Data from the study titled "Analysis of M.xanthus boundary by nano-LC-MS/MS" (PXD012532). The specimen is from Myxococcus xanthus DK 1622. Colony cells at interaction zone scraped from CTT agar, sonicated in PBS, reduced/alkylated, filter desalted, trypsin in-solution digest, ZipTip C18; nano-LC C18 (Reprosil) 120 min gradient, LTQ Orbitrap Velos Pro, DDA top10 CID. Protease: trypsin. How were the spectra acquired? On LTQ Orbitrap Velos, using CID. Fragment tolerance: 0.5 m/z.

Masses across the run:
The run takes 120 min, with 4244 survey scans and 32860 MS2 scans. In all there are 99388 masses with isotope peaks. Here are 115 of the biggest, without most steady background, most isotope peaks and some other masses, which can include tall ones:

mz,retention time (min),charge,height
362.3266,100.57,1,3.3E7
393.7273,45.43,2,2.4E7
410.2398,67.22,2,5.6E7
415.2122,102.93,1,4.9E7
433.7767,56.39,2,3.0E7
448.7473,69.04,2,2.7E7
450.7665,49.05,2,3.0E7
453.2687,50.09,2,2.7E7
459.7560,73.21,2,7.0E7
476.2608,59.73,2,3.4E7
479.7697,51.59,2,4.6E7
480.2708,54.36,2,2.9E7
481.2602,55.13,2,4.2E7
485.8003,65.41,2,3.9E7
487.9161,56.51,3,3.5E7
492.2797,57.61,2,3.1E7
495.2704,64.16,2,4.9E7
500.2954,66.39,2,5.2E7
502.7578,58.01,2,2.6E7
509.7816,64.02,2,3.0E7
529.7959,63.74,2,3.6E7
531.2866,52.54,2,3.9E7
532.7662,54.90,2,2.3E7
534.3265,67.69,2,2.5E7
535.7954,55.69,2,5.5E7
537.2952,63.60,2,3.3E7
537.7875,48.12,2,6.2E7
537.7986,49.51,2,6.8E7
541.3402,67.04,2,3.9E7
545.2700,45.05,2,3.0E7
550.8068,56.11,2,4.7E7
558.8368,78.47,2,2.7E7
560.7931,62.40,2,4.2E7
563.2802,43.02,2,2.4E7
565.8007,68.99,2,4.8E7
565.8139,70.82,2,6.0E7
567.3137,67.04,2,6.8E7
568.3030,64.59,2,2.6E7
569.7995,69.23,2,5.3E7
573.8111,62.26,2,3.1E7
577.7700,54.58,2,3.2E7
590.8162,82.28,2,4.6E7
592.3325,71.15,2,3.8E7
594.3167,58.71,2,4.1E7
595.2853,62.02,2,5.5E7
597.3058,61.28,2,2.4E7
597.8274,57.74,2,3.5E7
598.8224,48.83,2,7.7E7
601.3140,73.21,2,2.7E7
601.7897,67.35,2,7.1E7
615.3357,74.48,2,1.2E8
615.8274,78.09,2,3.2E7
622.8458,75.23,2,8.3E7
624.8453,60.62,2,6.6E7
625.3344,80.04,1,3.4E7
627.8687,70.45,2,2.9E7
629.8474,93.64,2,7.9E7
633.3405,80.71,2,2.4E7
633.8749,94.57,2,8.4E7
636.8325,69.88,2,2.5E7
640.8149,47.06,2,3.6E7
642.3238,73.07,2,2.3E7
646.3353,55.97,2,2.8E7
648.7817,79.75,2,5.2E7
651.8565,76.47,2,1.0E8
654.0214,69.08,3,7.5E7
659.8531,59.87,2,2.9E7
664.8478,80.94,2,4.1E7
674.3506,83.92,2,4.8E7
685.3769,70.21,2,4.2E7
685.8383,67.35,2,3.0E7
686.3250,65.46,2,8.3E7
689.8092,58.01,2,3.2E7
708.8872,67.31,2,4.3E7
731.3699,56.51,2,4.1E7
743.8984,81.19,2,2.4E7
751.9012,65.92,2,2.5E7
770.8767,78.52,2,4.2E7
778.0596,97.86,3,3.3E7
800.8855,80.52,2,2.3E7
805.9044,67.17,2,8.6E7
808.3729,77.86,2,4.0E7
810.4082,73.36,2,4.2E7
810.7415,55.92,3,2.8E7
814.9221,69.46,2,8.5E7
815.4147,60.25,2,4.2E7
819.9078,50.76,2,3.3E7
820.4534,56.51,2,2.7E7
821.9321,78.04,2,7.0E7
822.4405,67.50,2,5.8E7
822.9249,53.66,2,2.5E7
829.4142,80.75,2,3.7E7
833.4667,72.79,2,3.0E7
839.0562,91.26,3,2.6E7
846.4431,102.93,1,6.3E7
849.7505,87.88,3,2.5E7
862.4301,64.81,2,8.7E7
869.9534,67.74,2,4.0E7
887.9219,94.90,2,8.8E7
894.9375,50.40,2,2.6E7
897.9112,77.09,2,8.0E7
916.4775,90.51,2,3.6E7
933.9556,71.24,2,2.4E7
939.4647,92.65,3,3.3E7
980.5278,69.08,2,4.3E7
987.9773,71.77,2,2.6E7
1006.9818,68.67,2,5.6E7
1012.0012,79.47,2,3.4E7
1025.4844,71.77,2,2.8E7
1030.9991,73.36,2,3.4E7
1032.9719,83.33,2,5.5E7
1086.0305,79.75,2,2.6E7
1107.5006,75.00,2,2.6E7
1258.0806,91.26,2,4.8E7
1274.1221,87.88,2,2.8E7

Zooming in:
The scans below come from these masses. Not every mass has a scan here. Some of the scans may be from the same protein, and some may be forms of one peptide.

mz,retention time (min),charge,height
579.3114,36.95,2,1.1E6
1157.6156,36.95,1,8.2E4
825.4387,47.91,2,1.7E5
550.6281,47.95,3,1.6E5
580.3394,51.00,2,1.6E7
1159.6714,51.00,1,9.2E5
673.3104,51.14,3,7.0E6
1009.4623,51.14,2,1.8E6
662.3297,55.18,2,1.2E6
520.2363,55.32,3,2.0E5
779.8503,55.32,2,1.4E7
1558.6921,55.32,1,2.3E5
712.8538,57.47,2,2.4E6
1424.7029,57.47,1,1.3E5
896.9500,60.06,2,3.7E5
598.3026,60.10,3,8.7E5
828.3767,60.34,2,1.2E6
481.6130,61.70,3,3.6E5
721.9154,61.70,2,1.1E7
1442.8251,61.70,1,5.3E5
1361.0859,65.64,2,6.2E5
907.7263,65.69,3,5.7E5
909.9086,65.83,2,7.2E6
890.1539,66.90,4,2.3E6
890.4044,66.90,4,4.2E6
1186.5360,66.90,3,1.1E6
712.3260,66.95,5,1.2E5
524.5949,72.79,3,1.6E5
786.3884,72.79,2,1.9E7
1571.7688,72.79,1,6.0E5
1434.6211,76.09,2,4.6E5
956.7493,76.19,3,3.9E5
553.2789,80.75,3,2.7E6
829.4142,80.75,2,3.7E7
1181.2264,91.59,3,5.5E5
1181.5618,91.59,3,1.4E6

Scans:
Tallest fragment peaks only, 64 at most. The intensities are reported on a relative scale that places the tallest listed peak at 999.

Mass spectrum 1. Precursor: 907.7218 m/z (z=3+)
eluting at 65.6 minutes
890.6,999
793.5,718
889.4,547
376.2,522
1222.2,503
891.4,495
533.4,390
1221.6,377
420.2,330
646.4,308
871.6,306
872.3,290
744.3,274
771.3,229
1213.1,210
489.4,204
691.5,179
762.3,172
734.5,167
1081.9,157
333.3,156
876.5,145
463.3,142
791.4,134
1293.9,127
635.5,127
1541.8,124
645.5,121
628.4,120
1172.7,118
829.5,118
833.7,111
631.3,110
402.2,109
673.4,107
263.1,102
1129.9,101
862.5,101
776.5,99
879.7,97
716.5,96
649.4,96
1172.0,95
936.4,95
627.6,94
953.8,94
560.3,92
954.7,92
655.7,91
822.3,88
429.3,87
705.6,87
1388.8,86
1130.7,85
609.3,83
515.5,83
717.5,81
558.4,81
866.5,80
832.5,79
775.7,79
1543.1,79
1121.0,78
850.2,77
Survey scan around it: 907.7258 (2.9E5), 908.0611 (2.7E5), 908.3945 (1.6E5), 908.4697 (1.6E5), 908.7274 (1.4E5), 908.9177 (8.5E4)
Ions assigned: 793.5 is y7, 1221.6 is b22++, 771.3 is b13++, 734.5 is a7, 1081.9 is y19++, 463.3 is b4, 833.7 is b8, 1129.9 is y20++, 1172.0 is b21++, 560.3 is b5, 832.5 is y8-H2O, 1121.0 is y20-H2O++, 850.2 is y8
Top candidate: YNNAPTTALYDC(cam)RPYAGGNNEVC(cam)T
How sure: fairly confident, 90%

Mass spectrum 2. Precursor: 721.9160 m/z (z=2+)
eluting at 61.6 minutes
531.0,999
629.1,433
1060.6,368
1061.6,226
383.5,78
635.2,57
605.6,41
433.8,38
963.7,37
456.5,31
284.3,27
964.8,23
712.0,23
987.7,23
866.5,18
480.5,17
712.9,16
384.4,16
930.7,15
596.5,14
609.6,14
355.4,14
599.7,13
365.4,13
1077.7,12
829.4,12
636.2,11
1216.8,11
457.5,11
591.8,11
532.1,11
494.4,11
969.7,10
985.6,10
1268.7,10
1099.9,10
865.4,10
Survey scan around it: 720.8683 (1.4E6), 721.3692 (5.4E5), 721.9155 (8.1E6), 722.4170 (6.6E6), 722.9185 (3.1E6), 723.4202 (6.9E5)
Ions assigned: 531.0 is y10++, 629.1 is y12++, 1060.6 is y10, 1061.6 is y10 M+1, 383.5 is b4, 433.8 is y8++, 963.7 is y9, 456.5 is y4, 284.3 is b3, 964.8 is y9 M+1, 987.7 is b10, 384.4 is b4 M+1, 457.5 is y4 M+1
Top candidate: SVPVPPPPTDPIVK
How sure: fairly confident, 90%

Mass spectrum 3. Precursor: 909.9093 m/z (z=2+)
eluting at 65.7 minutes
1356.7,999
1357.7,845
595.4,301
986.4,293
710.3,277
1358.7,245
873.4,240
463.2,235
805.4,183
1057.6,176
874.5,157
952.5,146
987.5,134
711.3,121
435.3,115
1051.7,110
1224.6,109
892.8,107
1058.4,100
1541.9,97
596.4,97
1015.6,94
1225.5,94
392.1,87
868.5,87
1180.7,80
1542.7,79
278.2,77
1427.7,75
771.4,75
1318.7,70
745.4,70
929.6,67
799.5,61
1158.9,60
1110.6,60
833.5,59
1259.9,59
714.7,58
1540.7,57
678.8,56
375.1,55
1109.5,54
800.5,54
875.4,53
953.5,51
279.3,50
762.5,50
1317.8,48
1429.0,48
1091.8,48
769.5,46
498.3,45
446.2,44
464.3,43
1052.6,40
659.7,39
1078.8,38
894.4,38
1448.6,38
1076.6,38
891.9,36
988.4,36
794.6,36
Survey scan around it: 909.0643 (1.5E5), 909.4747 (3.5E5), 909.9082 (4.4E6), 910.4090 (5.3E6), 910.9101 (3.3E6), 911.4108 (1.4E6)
Compared with scan 1, this peptide measures about 902.34 Da lighter. The peaks in common include that scan's b4 and b8. Shifted by that mass, divided by the ion's charge: scan 1's y20++ to 678.8 (y11++ here).
Ions assigned: 1356.7 is y11, 1357.7 is y11 M+1, 595.4 is y4, 986.4 is y7, 710.3 is y5, 873.4 is y6, 463.2 is b4, 805.4 is a8, 1057.6 is y8, 874.5 is y6 M+1, 987.5 is y7 M+1, 711.3 is y5 M+1, 435.3 is y3, 1224.6 is b11, 1058.4 is y8 M+1, 596.4 is y4 M+1, 1225.5 is b11 M+1, 392.1 is b3, 278.2 is b2, 1427.7 is y12, 771.4 is y13++, 745.4 is b7-NH3, 929.6 is b9-NH3, 833.5 is b8, 1540.7 is b13, 678.8 is y11++, 375.1 is b3-NH3, 1109.5 is b10, 446.2 is b4-NH3, 464.3 is b4 M+1
Top candidate: YNNAPTTALYDC(cam)RPY
How sure: confident, 99%

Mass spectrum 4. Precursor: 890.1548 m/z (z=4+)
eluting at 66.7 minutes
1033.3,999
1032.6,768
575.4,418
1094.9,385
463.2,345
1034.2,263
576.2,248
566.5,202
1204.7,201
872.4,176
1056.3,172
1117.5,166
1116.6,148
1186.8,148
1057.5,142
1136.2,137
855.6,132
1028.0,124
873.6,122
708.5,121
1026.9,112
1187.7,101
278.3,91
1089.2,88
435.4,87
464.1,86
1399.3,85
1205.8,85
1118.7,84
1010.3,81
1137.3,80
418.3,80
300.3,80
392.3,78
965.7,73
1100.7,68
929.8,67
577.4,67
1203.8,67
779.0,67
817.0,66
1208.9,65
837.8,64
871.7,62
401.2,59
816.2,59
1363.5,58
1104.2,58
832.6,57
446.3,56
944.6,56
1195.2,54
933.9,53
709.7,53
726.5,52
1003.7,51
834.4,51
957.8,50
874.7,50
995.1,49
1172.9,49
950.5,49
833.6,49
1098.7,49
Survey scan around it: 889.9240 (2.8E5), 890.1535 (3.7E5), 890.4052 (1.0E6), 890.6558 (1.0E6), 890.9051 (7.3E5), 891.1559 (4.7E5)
Against scan 3, the neutral mass is about 1738.79 Da heavier. The peaks in common include scan 3's b2, b3 and b4.
Ions assigned: 1032.6 is y28+++, 463.2 is b4, 566.5 is y5, 1056.3 is y29+++, 1116.6 is y10, 855.6 is y8, 708.5 is y7, 278.3 is b2, 435.4 is a4, 464.1 is b4 M+1, 392.3 is b3, 779.0 is y21+++, 1363.5 is y24++, 446.3 is b4-NH3
Top candidate: YNNAPTTALYDC(cam)RPYAGGNNEVC(cam)TFAAPQHGK
How sure: fairly confident, 90%

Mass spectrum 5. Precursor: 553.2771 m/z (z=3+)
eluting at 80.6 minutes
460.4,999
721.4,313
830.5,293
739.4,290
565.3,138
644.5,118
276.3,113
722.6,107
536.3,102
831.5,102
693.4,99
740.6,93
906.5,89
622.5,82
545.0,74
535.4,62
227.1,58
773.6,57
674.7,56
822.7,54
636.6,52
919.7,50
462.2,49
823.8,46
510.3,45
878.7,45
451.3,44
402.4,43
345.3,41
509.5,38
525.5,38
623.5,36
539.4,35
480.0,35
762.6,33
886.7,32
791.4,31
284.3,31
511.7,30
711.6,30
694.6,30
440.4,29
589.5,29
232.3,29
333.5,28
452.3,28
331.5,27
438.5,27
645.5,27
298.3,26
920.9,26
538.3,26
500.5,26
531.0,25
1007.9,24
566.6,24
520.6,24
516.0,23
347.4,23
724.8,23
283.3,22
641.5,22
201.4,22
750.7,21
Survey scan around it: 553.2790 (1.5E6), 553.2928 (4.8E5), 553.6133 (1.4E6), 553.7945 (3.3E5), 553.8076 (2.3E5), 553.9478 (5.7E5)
Ions assigned: 460.4 is y8++, 721.4 is b6-H2O, 739.4 is b6, 565.3 is y4, 722.6 is b6-H2O M+1, 693.4 is y6, 622.5 is b5-H2O, 674.7 is y12++, 822.7 is y7, 636.6 is y5, 919.7 is y8, 402.4 is y3, 623.5 is b5-H2O M+1, 539.4 is b4, 694.6 is y6 M+1, 440.4 is b3, 920.9 is y8 M+1
Top candidate: YFEVTVPEGAYNLR
How sure: confident, 99%

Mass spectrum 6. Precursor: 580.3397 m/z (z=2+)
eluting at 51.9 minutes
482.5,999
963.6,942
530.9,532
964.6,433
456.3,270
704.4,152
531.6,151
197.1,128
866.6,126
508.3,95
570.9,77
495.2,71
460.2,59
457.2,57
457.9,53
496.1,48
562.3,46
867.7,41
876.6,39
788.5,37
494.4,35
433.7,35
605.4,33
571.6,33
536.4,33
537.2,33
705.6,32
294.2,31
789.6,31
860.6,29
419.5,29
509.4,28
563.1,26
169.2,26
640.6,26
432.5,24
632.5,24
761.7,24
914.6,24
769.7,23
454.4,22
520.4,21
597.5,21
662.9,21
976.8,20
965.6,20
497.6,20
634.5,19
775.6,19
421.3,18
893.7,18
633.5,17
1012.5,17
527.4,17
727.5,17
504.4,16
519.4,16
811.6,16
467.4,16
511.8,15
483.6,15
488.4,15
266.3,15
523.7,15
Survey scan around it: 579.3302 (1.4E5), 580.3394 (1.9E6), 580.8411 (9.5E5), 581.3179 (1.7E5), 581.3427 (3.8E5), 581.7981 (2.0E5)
Relative to scan 2, the neutral mass is about 283.15 Da lighter. Shared peaks include scan 2's y4, y9 and y10++. Shifted by that mass: scan 2's b10 to 704.4 (b7 here).
Ions assigned: 482.5 is y9++, 963.6 is y9, 530.9 is y10++, 964.6 is y9 M+1, 456.3 is y4, 704.4 is b7, 197.1 is b2, 866.6 is y8, 457.2 is y4 M+1, 867.7 is y8 M+1, 294.2 is b3, 169.2 is a2, 914.6 is b9
Top candidate: VPPPPTDPIVK
How sure: confident, 99%

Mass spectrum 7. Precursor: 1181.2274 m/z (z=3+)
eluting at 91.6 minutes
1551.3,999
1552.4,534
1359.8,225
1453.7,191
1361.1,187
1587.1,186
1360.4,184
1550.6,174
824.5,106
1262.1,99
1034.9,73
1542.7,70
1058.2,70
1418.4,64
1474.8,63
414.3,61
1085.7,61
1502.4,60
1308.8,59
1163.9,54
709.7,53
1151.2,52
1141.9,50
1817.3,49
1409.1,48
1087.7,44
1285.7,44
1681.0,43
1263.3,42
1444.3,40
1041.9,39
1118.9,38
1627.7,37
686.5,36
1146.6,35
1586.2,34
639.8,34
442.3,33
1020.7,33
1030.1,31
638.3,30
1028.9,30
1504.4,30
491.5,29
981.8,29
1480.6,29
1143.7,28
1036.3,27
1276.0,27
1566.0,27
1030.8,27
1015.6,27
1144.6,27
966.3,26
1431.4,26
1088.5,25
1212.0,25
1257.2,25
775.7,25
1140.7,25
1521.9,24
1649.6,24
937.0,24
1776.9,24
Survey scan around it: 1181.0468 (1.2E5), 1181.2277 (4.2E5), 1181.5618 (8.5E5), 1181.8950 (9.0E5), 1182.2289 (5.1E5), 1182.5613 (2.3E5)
Ions assigned: 1359.8 is y23++, 1550.6 is y27++, 824.5 is b9, 1418.4 is b26++, 1502.4 is y26++, 1308.8 is y10, 709.7 is b8, 442.3 is b5, 1020.7 is b11, 1566.0 is y13, 966.3 is y16++
Top candidate: IEGAAPVADPVVNTNYDHLGTVYDC(cam)YNTLFGR
How sure: fairly confident, 90%

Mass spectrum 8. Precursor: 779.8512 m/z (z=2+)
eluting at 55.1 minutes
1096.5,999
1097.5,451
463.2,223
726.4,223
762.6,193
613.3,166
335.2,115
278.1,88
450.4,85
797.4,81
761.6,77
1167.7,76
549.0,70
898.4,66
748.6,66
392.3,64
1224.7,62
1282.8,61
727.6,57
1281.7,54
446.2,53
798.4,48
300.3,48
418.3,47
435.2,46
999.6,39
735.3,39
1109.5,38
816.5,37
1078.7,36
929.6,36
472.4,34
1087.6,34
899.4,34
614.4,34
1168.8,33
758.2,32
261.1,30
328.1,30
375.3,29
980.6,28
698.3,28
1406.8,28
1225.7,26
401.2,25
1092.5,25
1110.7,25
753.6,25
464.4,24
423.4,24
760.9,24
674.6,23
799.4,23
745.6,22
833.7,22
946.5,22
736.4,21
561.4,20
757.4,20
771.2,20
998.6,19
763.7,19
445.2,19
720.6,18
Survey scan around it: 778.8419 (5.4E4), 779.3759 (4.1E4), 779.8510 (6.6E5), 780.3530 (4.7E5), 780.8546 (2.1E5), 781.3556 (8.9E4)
Relative to scan 3, the neutral mass is about 260.12 Da lighter. Shared peaks include scan 3's b2, b3, b4, b10 and b11. Shifted by that mass: that scan's y4 to 335.2 (y2 here), y5 to 450.4 (y3 here), y6 to 613.3 (y4 here), y7 to 726.4 (y5 here), y8 to 797.4 (y6 here).
Ions assigned: 1096.5 is y9, 1097.5 is y9 M+1, 463.2 is b4, 726.4 is y5, 762.6 is b7, 613.3 is y4, 335.2 is y2, 278.1 is b2, 450.4 is y3, 797.4 is y6, 1167.7 is y10, 549.0 is y9++, 898.4 is y7, 392.3 is b3, 1224.7 is b11, 1281.7 is y11, 446.2 is b4-NH3, 798.4 is y6 M+1, 435.2 is a4, 999.6 is y8, 1109.5 is b10, 816.5 is b8-NH3, 1078.7 is y9-H2O, 929.6 is b9-NH3, 899.4 is y7 M+1, 614.4 is y4 M+1, 1168.8 is y10 M+1, 261.1 is b2-NH3, 375.3 is b3-NH3, 1225.7 is b11 M+1, 1092.5 is b10-NH3, 1110.7 is b10 M+1, 464.4 is b4 M+1, 946.5 is b9, 763.7 is b7 M+1, 445.2 is b4-H2O
Top candidate: YNNAPTTALYDC(cam)R
How sure: confident, 99%

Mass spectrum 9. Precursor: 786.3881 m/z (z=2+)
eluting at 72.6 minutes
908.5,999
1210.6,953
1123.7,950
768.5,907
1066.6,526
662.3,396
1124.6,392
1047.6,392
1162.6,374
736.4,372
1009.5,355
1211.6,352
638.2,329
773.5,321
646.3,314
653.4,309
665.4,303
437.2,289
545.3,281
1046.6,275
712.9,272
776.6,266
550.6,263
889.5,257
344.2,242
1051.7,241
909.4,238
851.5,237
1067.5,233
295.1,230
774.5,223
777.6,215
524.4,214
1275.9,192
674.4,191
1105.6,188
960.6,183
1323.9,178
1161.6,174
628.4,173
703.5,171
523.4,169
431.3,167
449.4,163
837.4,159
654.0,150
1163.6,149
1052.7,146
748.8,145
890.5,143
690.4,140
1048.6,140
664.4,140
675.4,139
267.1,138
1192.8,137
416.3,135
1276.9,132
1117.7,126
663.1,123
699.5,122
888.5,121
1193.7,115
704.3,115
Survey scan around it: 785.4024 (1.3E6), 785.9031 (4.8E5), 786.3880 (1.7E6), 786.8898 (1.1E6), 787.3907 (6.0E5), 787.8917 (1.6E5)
Ions assigned: 908.5 is y8, 1210.6 is y12, 1123.7 is y11, 1066.6 is y10, 662.3 is y13++, 1124.6 is y11 M+1, 736.4 is y6, 1009.5 is y9, 1211.6 is y12 M+1, 646.3 is b7-H2O, 665.4 is y5, 437.2 is y3, 545.3 is b6-H2O, 712.9 is y14++, 889.5 is b10-H2O, 344.2 is b3-H2O, 909.4 is y8 M+1, 851.5 is y7, 1067.5 is y10 M+1, 703.5 is b8-H2O, 431.3 is b4-H2O, 890.5 is b10-H2O M+1, 664.4 is b7
Top candidate: FTLSGGTGDADLYVR
How sure: confident, 99%

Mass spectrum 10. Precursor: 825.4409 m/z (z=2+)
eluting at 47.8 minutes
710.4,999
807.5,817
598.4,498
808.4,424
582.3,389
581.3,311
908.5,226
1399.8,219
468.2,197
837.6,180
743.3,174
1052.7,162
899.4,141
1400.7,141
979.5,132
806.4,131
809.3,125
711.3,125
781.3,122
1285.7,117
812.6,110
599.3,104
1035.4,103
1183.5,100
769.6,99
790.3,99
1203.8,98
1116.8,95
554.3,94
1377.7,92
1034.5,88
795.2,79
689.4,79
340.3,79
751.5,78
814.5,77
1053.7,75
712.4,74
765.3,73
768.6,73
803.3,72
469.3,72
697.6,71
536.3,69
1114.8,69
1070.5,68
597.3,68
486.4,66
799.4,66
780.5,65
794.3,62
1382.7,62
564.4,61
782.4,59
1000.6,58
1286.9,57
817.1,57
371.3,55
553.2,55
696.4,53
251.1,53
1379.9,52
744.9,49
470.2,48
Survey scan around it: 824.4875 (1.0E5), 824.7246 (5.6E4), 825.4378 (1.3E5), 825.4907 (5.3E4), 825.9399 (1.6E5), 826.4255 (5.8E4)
Ions assigned: 598.4 is y6, 581.3 is y6-NH3, 1399.8 is y14, 1052.7 is b10, 899.4 is y9, 1400.7 is y14 M+1, 1285.7 is y13, 812.6 is y8, 599.3 is y6 M+1, 1035.4 is b10-NH3, 1034.5 is b10-H2O, 751.5 is b7, 1053.7 is b10 M+1, 536.3 is b5, 1114.8 is y11, 1382.7 is y14-NH3, 1000.6 is y10, 1286.9 is y13 M+1, 251.1 is b2
Top candidate: LHNGNNTSTLPGAVVR
How sure: confident, 99%

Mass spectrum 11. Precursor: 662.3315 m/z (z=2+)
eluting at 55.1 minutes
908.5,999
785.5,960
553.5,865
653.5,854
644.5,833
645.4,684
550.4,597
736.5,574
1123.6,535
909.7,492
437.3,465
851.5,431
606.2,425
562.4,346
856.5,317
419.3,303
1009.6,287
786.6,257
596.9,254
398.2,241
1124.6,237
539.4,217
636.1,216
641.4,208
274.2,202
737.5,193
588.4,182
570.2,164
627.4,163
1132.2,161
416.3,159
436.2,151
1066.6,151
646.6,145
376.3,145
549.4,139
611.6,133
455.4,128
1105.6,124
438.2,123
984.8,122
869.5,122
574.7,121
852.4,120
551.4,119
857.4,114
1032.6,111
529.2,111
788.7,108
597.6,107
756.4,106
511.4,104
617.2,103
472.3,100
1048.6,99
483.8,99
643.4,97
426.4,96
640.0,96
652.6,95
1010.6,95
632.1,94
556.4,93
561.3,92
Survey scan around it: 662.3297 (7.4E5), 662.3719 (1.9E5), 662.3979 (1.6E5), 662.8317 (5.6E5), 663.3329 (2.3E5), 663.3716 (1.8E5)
Compared with scan 9, the neutral mass is about 248.11 Da lighter. The peaks in common include scan 9's y3, y6, y7, y8, y9, y10 and y11. Shifted by that mass: scan 9's b7 to 416.3 (b5 here).
Ions assigned: 908.5 is y8, 653.5 is parent-H2O++, 550.4 is y4, 736.5 is y6, 1123.6 is y11, 909.7 is y8 M+1, 437.3 is y3, 851.5 is y7, 606.2 is y12++, 562.4 is y11++, 419.3 is y3-H2O, 1009.6 is y9, 398.2 is b5-H2O, 1124.6 is y11 M+1, 641.4 is b8-H2O, 274.2 is y2, 737.5 is y6 M+1, 588.4 is b7, 570.2 is b7-H2O, 416.3 is b5, 1066.6 is y10, 1105.6 is y11-H2O, 438.2 is y3 M+1, 869.5 is b10-H2O, 852.4 is y7 M+1, 551.4 is y4 M+1, 1032.6 is b11-H2O, 756.4 is b9-H2O, 1048.6 is y10-H2O, 426.4 is y7++, 1010.6 is y9 M+1
Top candidate: LSGGTGDADLYVR
How sure: confident, 99%

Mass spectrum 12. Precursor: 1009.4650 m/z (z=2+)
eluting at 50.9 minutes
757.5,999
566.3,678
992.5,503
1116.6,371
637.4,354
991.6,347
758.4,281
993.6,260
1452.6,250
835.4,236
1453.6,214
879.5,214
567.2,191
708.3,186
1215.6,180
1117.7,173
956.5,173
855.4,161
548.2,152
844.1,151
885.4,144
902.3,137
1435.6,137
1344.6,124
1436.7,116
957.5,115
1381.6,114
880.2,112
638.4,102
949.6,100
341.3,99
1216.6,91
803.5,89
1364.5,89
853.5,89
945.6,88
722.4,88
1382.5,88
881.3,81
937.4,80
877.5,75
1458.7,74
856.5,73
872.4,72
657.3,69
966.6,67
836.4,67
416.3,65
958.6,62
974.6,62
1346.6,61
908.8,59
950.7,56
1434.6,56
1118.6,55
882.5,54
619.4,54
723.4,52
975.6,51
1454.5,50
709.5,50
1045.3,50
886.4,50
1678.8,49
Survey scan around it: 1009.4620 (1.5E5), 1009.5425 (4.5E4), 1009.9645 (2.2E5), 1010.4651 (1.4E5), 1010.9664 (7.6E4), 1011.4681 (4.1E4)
Compared with scan 4, this peptide measures about 1539.67 Da lighter. Recurring here: that scan's y5, y7, y8 and y10.
Ions assigned: 566.3 is y5, 1116.6 is y10, 637.4 is y6, 1452.6 is b14, 1453.6 is b14 M+1, 879.5 is y17++, 567.2 is y5 M+1, 708.3 is y7, 1215.6 is y11, 1117.7 is y10 M+1, 956.5 is y9, 855.4 is y8, 548.2 is y5-H2O, 844.1 is y16++, 885.4 is b9-NH3, 902.3 is b9, 1435.6 is b14-NH3, 1344.6 is y12, 1436.7 is b14-NH3 M+1, 957.5 is y9 M+1, 1381.6 is b13, 638.4 is y6 M+1, 341.3 is y3, 1216.6 is y11 M+1, 803.5 is b8, 1364.5 is b13-NH3, 1382.5 is b13 M+1, 1458.7 is y13, 856.5 is y8 M+1, 657.3 is b7-NH3, 1434.6 is b14-H2O, 619.4 is y6-H2O, 709.5 is y7 M+1, 1045.3 is b10-NH3, 886.4 is b9-NH3 M+1
Top candidate: PYAGGNNEVC(cam)TFAAPQHGK
How sure: confident, 99%

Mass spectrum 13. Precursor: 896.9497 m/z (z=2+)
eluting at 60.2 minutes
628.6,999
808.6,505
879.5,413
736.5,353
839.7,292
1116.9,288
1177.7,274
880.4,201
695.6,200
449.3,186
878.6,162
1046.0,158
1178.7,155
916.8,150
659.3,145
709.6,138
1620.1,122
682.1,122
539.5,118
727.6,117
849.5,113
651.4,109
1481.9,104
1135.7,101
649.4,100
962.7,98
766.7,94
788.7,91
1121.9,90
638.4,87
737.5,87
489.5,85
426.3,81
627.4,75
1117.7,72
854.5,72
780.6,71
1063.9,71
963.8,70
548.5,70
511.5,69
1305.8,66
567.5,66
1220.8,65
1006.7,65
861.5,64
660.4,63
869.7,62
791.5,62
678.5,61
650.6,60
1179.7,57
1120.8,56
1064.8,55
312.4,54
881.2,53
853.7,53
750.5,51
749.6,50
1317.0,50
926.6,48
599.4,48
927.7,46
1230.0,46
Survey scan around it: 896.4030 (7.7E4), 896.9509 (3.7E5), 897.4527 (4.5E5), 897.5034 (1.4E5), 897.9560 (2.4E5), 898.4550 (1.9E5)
Ions assigned: 736.5 is y6, 839.7 is y16++, 1177.7 is y11, 449.3 is y3, 1178.7 is y11 M+1, 682.1 is y13++, 849.5 is y7, 649.4 is y5, 962.7 is y8, 737.5 is y6 M+1, 963.8 is y8 M+1, 548.5 is y4, 1120.8 is y10, 312.4 is y2, 926.6 is b10-H2O
Top candidate: DSIDNAGGTLISTVHHR
How sure: confident, 99%

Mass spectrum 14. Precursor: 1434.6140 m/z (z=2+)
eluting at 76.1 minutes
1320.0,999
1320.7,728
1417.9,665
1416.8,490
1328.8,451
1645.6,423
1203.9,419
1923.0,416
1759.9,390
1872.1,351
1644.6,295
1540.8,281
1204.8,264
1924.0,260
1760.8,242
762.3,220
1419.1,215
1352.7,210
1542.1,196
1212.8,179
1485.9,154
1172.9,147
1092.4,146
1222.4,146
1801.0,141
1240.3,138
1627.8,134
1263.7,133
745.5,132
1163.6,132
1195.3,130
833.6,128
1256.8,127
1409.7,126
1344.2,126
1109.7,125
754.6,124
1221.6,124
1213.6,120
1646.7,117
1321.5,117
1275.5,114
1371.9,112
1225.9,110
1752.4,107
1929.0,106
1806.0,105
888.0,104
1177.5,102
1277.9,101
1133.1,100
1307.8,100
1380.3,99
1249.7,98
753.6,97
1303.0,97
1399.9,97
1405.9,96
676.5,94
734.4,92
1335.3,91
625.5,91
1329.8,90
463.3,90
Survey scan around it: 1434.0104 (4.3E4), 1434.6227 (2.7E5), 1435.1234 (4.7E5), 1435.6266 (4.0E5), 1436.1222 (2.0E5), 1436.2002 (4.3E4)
Compared with scan 1, this peptide measures about 147.07 Da heavier. Recurring here: that scan's b4 and b8. Shifted by that mass, divided by the ion's charge: scan 1's y20++ to 1203.9 (y21++ here).
Ions assigned: 1328.8 is y12, 1203.9 is y21++, 1923.0 is y16, 1759.9 is y15, 1872.1 is b16, 1540.8 is b13, 1924.0 is y16 M+1, 1760.8 is y15 M+1, 1801.0 is b15, 745.5 is b7-NH3, 833.6 is b8, 1109.7 is b10, 1929.0 is b17, 1329.8 is y12 M+1, 463.3 is b4
Top candidate: YNNAPTTALYDC(cam)RPYAGGNNEVC(cam)TF
How sure: confident, 99%

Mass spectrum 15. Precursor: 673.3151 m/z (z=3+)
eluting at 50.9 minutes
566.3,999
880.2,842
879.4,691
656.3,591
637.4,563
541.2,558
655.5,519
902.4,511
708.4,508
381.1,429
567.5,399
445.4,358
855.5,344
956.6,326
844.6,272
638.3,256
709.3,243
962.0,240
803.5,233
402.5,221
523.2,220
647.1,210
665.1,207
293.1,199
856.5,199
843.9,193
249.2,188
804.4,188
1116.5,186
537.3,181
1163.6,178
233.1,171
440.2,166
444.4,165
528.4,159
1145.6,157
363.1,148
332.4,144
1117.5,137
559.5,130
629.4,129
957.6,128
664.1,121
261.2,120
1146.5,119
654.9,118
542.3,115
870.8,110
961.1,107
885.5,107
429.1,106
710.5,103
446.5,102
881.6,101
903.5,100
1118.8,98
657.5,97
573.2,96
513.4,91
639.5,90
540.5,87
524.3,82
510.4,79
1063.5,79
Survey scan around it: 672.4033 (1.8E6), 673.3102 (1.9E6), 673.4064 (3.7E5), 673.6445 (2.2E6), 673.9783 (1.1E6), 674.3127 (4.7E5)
Same neutral mass as scan 12, in a different charge state and at about the same time. Shared peaks include scan 12's y5, y6, y7, y8, y9, y10, y16++ and y17++.
Ions assigned: 566.3 is y5, 879.4 is y17++, 637.4 is y6, 902.4 is b9, 708.4 is y7, 567.5 is y5 M+1, 855.5 is y8, 956.6 is y9, 638.3 is y6 M+1, 709.3 is y7 M+1, 803.5 is b8, 647.1 is b12-H2O++, 856.5 is y8 M+1, 843.9 is y16++, 1116.5 is y10, 1163.6 is b11, 233.1 is a2, 332.4 is b3, 1117.5 is y10 M+1, 957.6 is y9 M+1, 261.2 is b2, 961.1 is y18++, 903.5 is b9 M+1
Top candidate: PYAGGNNEVC(cam)TFAAPQHGK
How sure: confident, 99%

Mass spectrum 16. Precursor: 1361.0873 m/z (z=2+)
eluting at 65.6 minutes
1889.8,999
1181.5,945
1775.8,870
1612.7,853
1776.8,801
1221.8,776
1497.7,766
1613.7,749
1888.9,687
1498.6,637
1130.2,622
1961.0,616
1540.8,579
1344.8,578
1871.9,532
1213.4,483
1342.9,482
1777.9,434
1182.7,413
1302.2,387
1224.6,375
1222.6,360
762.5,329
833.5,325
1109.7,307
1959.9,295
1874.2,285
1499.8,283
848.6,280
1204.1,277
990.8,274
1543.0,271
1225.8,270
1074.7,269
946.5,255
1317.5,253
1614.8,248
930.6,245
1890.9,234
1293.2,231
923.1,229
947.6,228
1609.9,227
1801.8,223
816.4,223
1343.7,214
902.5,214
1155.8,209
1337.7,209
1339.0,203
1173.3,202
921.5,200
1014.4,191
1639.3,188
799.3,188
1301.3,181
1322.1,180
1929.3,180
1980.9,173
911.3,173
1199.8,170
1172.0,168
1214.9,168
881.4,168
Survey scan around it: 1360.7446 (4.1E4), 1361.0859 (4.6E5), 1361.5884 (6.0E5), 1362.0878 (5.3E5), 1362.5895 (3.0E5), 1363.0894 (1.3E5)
The same neutral mass as scan 1, in a different charge state and at about the same time. Recurring here: that scan's b8, b22++ and y20++.
Ions assigned: 1181.5 is y11, 1775.8 is y15, 1612.7 is y14, 1776.8 is y15 M+1, 1221.8 is b22++, 1497.7 is y13, 1613.7 is y14 M+1, 1888.9 is y16, 1498.6 is y13 M+1, 1130.2 is y20++, 1540.8 is b13, 1871.9 is b16, 1224.6 is b11, 762.5 is b7, 833.5 is b8, 1109.7 is b10, 1959.9 is y17, 946.5 is b9, 816.4 is b8-NH3, 1337.7 is y12, 921.5 is y9
Top candidate: YNNAPTTALYDC(cam)RPYAGGNNEVC(cam)T
How sure: confident, 99%

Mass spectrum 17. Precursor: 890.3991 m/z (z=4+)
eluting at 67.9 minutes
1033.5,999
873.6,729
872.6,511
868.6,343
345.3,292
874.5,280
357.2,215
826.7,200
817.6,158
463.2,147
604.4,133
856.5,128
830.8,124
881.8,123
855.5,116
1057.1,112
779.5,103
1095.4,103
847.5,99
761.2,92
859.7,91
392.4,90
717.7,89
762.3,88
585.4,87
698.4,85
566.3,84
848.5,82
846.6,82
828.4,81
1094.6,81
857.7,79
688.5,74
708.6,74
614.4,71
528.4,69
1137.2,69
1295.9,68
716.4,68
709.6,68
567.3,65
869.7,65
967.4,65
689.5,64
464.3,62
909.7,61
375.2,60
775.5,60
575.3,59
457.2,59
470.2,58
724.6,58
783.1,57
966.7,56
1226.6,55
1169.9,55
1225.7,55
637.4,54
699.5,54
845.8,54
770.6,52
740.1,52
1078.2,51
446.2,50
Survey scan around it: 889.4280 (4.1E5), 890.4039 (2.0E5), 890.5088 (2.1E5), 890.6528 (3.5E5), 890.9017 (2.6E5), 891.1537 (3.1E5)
Ions assigned: 817.6 is y22+++, 463.2 is b4, 855.5 is y8, 392.4 is b3, 566.3 is y5, 1094.6 is y30+++, 708.6 is y7, 464.3 is b4 M+1, 375.2 is b3-NH3, 1225.7 is y22++, 637.4 is y6, 446.2 is b4-NH3
Top candidate: YNNAPTTALYDC(cam)RPYAGGNN(deam)EVC(cam)TFAAPQHGK
How sure: doubtful, 30%
Also possible: YNNAPTTALYDC(cam)RPYAGGN(deam)NEVC(cam)TFAAPQHGK (doubtful, 25%); YNNAPTTALYDC(cam)RPYAGGNNEVC(cam)TFAAPQ(deam)HGK (doubtful, 15%); YNNAPTTALYDC(cam)RPYAGGNNEVC(cam)TFAAPQHGK picked at isotope +1 (doubtful, 5%)

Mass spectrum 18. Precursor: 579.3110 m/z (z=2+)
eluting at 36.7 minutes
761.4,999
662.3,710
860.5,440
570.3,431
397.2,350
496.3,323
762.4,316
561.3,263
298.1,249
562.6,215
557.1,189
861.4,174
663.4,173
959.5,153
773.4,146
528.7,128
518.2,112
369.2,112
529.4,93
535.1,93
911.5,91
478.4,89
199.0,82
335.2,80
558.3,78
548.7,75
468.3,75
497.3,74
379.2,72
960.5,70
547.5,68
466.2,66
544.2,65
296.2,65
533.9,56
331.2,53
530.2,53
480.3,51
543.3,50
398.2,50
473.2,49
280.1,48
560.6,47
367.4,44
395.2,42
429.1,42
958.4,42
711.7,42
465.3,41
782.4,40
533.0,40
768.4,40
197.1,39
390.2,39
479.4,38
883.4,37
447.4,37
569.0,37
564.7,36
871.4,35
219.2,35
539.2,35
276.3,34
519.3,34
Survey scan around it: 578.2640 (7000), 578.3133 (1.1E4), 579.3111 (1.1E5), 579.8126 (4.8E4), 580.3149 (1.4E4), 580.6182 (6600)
Ions assigned: 761.4 is y8, 662.3 is y7, 860.5 is y9, 570.3 is parent-H2O++, 397.2 is b4, 496.3 is b5, 762.4 is y8 M+1, 298.1 is b3, 861.4 is y9 M+1, 663.4 is y7 M+1, 959.5 is y10, 528.7 is y11++, 518.2 is y5, 369.2 is a4, 478.4 is b5-H2O, 199.0 is b2, 468.3 is a5, 497.3 is b5 M+1, 379.2 is b4-H2O, 960.5 is y10 M+1, 480.3 is y10++, 398.2 is b4 M+1, 280.1 is b3-H2O, 768.4 is b9, 390.2 is y3, 479.4 is b5-H2O M+1, 276.3 is y2, 519.3 is y5 M+1
Top candidate: TPVVVSGGANEK
How sure: confident, 99%

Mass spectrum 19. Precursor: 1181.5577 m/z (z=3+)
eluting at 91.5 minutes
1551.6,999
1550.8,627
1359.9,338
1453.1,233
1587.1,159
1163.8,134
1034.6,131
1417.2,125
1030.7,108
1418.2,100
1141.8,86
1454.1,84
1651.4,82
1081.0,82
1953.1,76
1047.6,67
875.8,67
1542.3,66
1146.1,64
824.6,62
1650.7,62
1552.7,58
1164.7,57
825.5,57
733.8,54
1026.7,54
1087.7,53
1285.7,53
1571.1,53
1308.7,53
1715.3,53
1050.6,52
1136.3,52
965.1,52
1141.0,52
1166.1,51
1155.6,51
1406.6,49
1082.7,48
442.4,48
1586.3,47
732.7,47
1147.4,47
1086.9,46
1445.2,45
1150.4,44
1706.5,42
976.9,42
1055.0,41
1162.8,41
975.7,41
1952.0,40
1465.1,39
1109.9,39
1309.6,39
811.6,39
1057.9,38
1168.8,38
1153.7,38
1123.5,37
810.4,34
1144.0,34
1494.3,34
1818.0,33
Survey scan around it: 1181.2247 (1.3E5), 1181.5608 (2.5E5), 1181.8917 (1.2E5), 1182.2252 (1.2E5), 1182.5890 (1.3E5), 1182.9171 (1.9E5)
Ions assigned: 1551.6 is y27++, 1359.9 is y23++, 1453.1 is y25++, 1587.1 is y28++, 1034.6 is y27+++, 1030.7 is y8, 1047.6 is y17++, 1650.7 is y30++, 1308.7 is y10, 1715.3 is y31++, 1155.6 is y19++, 442.4 is b5, 1309.6 is y10 M+1
Top candidate: IEGAAPVADPVVNTN(deam)YDHLGTVYDC(cam)YNTLFGR
How sure: doubtful, 35%
Also possible: IEGAAPVADPVVNTNYDHLGTVYDC(cam)YN(deam)TLFGR (doubtful, 30%); IEGAAPVADPVVN(deam)TNYDHLGTVYDC(cam)YNTLFGR (doubtful, 5%); IEGAAPVADPVVNTNYDHLGTVYDC(cam)YNTLFGR picked at isotope +1 (doubtful, 5%)

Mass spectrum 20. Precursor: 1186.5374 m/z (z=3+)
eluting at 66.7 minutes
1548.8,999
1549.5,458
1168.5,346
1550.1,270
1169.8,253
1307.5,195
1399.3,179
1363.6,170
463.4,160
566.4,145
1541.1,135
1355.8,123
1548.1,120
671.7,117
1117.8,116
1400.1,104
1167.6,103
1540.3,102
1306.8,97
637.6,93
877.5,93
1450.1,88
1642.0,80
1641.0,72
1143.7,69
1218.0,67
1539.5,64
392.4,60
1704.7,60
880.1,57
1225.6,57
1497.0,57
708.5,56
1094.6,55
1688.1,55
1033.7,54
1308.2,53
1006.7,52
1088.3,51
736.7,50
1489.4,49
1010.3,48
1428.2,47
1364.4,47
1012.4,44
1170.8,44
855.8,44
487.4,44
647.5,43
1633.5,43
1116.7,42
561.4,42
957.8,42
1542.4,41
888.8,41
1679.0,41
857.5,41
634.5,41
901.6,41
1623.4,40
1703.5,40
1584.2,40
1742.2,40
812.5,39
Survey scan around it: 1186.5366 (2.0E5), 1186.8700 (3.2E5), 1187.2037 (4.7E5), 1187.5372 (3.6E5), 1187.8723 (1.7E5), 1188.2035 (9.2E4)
Same neutral mass as scan 4, in a different charge state and at about the same time. The peaks in common include that scan's b3, b4, y5, y7, y8, y10 and y24++.
Ions assigned: 1363.6 is y24++, 463.4 is b4, 566.4 is y5, 1548.1 is y28++, 1167.6 is y21++, 1306.8 is y23++, 637.6 is y6, 1641.0 is y30++, 1539.5 is y28-H2O++, 392.4 is b3, 1497.0 is b27++, 708.5 is y7, 855.8 is y8, 1116.7 is y10, 1584.2 is y29++
Top candidate: YNNAPTTALYDC(cam)RPYAGGNNEVC(cam)TFAAPQHGK
How sure: fairly confident, 90%

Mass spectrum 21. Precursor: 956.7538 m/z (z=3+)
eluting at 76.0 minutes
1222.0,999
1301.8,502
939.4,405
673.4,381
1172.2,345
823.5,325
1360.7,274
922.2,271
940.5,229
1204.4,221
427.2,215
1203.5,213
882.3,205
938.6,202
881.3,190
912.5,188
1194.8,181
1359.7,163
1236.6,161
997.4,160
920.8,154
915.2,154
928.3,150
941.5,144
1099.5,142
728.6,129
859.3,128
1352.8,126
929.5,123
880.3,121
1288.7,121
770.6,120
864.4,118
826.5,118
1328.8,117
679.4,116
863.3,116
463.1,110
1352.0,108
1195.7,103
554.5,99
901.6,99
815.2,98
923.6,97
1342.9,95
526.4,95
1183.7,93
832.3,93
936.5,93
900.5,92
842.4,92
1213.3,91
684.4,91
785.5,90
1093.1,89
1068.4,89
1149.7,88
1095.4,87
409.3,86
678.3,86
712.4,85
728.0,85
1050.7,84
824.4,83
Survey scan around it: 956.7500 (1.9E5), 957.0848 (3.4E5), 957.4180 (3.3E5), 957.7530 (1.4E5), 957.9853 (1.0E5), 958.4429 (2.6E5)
Compared with scan 16, the neutral mass is about 147.08 Da heavier. Recurring here: scan 16's b22++. Moved by the same mass, divided by the ion's charge: scan 16's y9 to 1068.4 (y10 here), y20++ to 1203.5 (y21++ here).
Ions assigned: 1222.0 is b22++, 1301.8 is b23++, 1172.2 is b21++, 427.2 is y3, 1203.5 is y21++, 997.4 is y9, 929.5 is b9-NH3, 880.3 is y15++, 463.1 is b4, 1352.0 is b24++, 526.4 is y4, 936.5 is b16++, 1068.4 is y10, 1050.7 is b19++
Top candidate: YNNAPTTALYDC(cam)RPYAGGNNEVC(cam)TF
How sure: confident, 99%

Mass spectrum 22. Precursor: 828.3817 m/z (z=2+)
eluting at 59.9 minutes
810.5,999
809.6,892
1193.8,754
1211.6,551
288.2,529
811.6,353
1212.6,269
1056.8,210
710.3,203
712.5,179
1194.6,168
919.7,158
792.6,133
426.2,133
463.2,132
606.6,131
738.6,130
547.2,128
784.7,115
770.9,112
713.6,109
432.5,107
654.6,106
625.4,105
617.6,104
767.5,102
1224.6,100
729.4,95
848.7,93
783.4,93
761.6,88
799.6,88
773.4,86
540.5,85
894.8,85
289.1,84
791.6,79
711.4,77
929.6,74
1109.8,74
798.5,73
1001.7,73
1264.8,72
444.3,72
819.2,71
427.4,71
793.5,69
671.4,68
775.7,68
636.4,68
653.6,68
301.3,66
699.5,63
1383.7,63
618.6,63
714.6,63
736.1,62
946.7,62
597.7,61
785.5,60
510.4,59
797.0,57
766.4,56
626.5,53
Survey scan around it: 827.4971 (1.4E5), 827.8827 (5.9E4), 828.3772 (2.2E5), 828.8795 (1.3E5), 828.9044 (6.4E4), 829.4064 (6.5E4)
Against scan 8, this peptide measures about 97.06 Da heavier. Recurring here: that scan's b4, b9, b10 and b11. Moved by the same mass: that scan's y2 to 432.5 (y3 here), y3 to 547.2 (y4 here), y4 to 710.3 (y5 here), y9 to 1193.8 (y10 here).
Ions assigned: 1193.8 is y10, 710.3 is y5, 1194.6 is y10 M+1, 463.2 is b4, 547.2 is y4, 770.9 is b13++, 432.5 is y3, 1224.6 is b11, 711.4 is y5 M+1, 929.6 is b9-NH3, 1109.8 is b10, 946.7 is b9
Top candidate: YNNAPTTALYDC(cam)RP
How sure: confident, 98%

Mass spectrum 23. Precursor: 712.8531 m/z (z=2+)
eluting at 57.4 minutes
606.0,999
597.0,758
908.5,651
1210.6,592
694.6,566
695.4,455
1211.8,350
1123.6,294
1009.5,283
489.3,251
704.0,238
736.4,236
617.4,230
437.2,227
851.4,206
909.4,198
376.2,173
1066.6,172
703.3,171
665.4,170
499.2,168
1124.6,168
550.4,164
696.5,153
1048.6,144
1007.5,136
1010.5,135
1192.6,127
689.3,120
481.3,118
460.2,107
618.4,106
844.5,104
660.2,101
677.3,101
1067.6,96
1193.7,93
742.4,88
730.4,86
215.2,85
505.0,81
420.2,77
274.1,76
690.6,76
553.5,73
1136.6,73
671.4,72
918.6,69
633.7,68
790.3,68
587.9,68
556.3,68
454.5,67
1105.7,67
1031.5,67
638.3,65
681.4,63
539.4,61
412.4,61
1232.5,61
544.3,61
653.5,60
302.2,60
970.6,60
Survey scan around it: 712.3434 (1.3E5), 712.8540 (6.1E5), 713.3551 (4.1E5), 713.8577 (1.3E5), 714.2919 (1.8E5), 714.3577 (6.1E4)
Relative to scan 11, this peptide measures about 101.04 Da heavier. Shared peaks include scan 11's y4, y6, y7, y8, y9, y10, y11 and y12++. Moved by the same mass: that scan's b7 to 689.3 (b8 here).
Ions assigned: 606.0 is y12++, 597.0 is y12-H2O++, 908.5 is y8, 1210.6 is y12, 1211.8 is y12 M+1, 1123.6 is y11, 1009.5 is y9, 489.3 is a6, 704.0 is parent-H2O++, 736.4 is y6, 437.2 is y3, 851.4 is y7, 909.4 is y8 M+1, 1066.6 is y10, 665.4 is y5, 1124.6 is y11 M+1, 550.4 is y4, 1048.6 is y10-H2O, 1010.5 is y9 M+1, 1192.6 is y12-H2O, 689.3 is b8, 1067.6 is y10 M+1, 1193.7 is y12-H2O M+1, 742.4 is b9-H2O, 215.2 is b2, 420.2 is y3-NH3, 553.5 is y11-H2O++, 671.4 is b8-H2O, 556.3 is b7-H2O, 1105.7 is y11-H2O, 1232.5 is b13-H2O, 653.5 is y13-H2O++, 302.2 is b3, 970.6 is b11-H2O
Top candidate: TLSGGTGDADLYVR
How sure: confident, 99%

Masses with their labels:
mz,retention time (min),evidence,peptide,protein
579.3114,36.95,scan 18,TPVVVSGGANEK,fibA
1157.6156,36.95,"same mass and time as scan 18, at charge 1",TPVVVSGGANEK,fibA
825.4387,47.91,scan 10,LHNGNNTSTLPGAVVR,fibA
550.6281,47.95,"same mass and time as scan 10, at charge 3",LHNGNNTSTLPGAVVR,fibA
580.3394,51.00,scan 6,VPPPPTDPIVK,fibA
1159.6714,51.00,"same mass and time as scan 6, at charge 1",VPPPPTDPIVK,fibA
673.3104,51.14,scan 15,PYAGGNNEVC(cam)TFAAPQHGK,fibA
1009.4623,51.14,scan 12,PYAGGNNEVC(cam)TFAAPQHGK,fibA
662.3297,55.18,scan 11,LSGGTGDADLYVR,fibA
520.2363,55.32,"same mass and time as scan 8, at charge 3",YNNAPTTALYDC(cam)R,fibA
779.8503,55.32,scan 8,YNNAPTTALYDC(cam)R,fibA
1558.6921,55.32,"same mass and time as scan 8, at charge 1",YNNAPTTALYDC(cam)R,fibA
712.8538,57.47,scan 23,TLSGGTGDADLYVR,fibA
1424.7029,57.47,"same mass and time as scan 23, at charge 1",TLSGGTGDADLYVR,fibA
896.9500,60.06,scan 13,DSIDNAGGTLISTVHHR,fibA
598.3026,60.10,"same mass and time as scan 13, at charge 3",DSIDNAGGTLISTVHHR,fibA
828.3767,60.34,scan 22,YNNAPTTALYDC(cam)RP,fibA
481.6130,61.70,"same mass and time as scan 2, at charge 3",SVPVPPPPTDPIVK,fibA
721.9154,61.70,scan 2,SVPVPPPPTDPIVK,fibA
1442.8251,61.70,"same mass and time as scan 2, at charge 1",SVPVPPPPTDPIVK,fibA
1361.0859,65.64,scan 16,YNNAPTTALYDC(cam)RPYAGGNNEVC(cam)T,fibA
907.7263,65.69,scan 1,YNNAPTTALYDC(cam)RPYAGGNNEVC(cam)T,fibA
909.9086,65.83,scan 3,YNNAPTTALYDC(cam)RPY,fibA
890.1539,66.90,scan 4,YNNAPTTALYDC(cam)RPYAGGNNEVC(cam)TFAAPQHGK,fibA
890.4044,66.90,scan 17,YNNAPTTALYDC(cam)RPYAGGNN(deam)EVC(cam)TFAAPQHGK (only a guess),"fibA, if the peptide is right"
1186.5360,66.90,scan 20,YNNAPTTALYDC(cam)RPYAGGNNEVC(cam)TFAAPQHGK,fibA
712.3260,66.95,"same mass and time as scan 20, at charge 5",YNNAPTTALYDC(cam)RPYAGGNNEVC(cam)TFAAPQHGK,fibA
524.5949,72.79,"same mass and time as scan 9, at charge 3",FTLSGGTGDADLYVR,fibA
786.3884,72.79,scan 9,FTLSGGTGDADLYVR,fibA
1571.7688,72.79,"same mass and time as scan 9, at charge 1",FTLSGGTGDADLYVR,fibA
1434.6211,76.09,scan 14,YNNAPTTALYDC(cam)RPYAGGNNEVC(cam)TF,fibA
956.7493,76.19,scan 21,YNNAPTTALYDC(cam)RPYAGGNNEVC(cam)TF,fibA
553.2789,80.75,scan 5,YFEVTVPEGAYNLR,fibA
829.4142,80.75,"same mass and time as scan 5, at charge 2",YFEVTVPEGAYNLR,fibA
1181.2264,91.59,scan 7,IEGAAPVADPVVNTNYDHLGTVYDC(cam)YNTLFGR,fibA
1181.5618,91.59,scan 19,IEGAAPVADPVVNTN(deam)YDHLGTVYDC(cam)YNTLFGR (only a guess),"fibA, if the peptide is right"

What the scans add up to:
- Scans 1, 2, 3, 4, 5, 6, 7, 8, 9, 10, 11, 12, 13, 14, 15, 16, 18, 20, 21, 22 and 23: 17 peptides of Matrix-associated zinc metalloprotease FibA (fibA, Q1CZD2). These scans cover residues 242-306, 519-532, 534-545 and 547-607 of its 744 residues. Scans 17 and 19 may belong here too.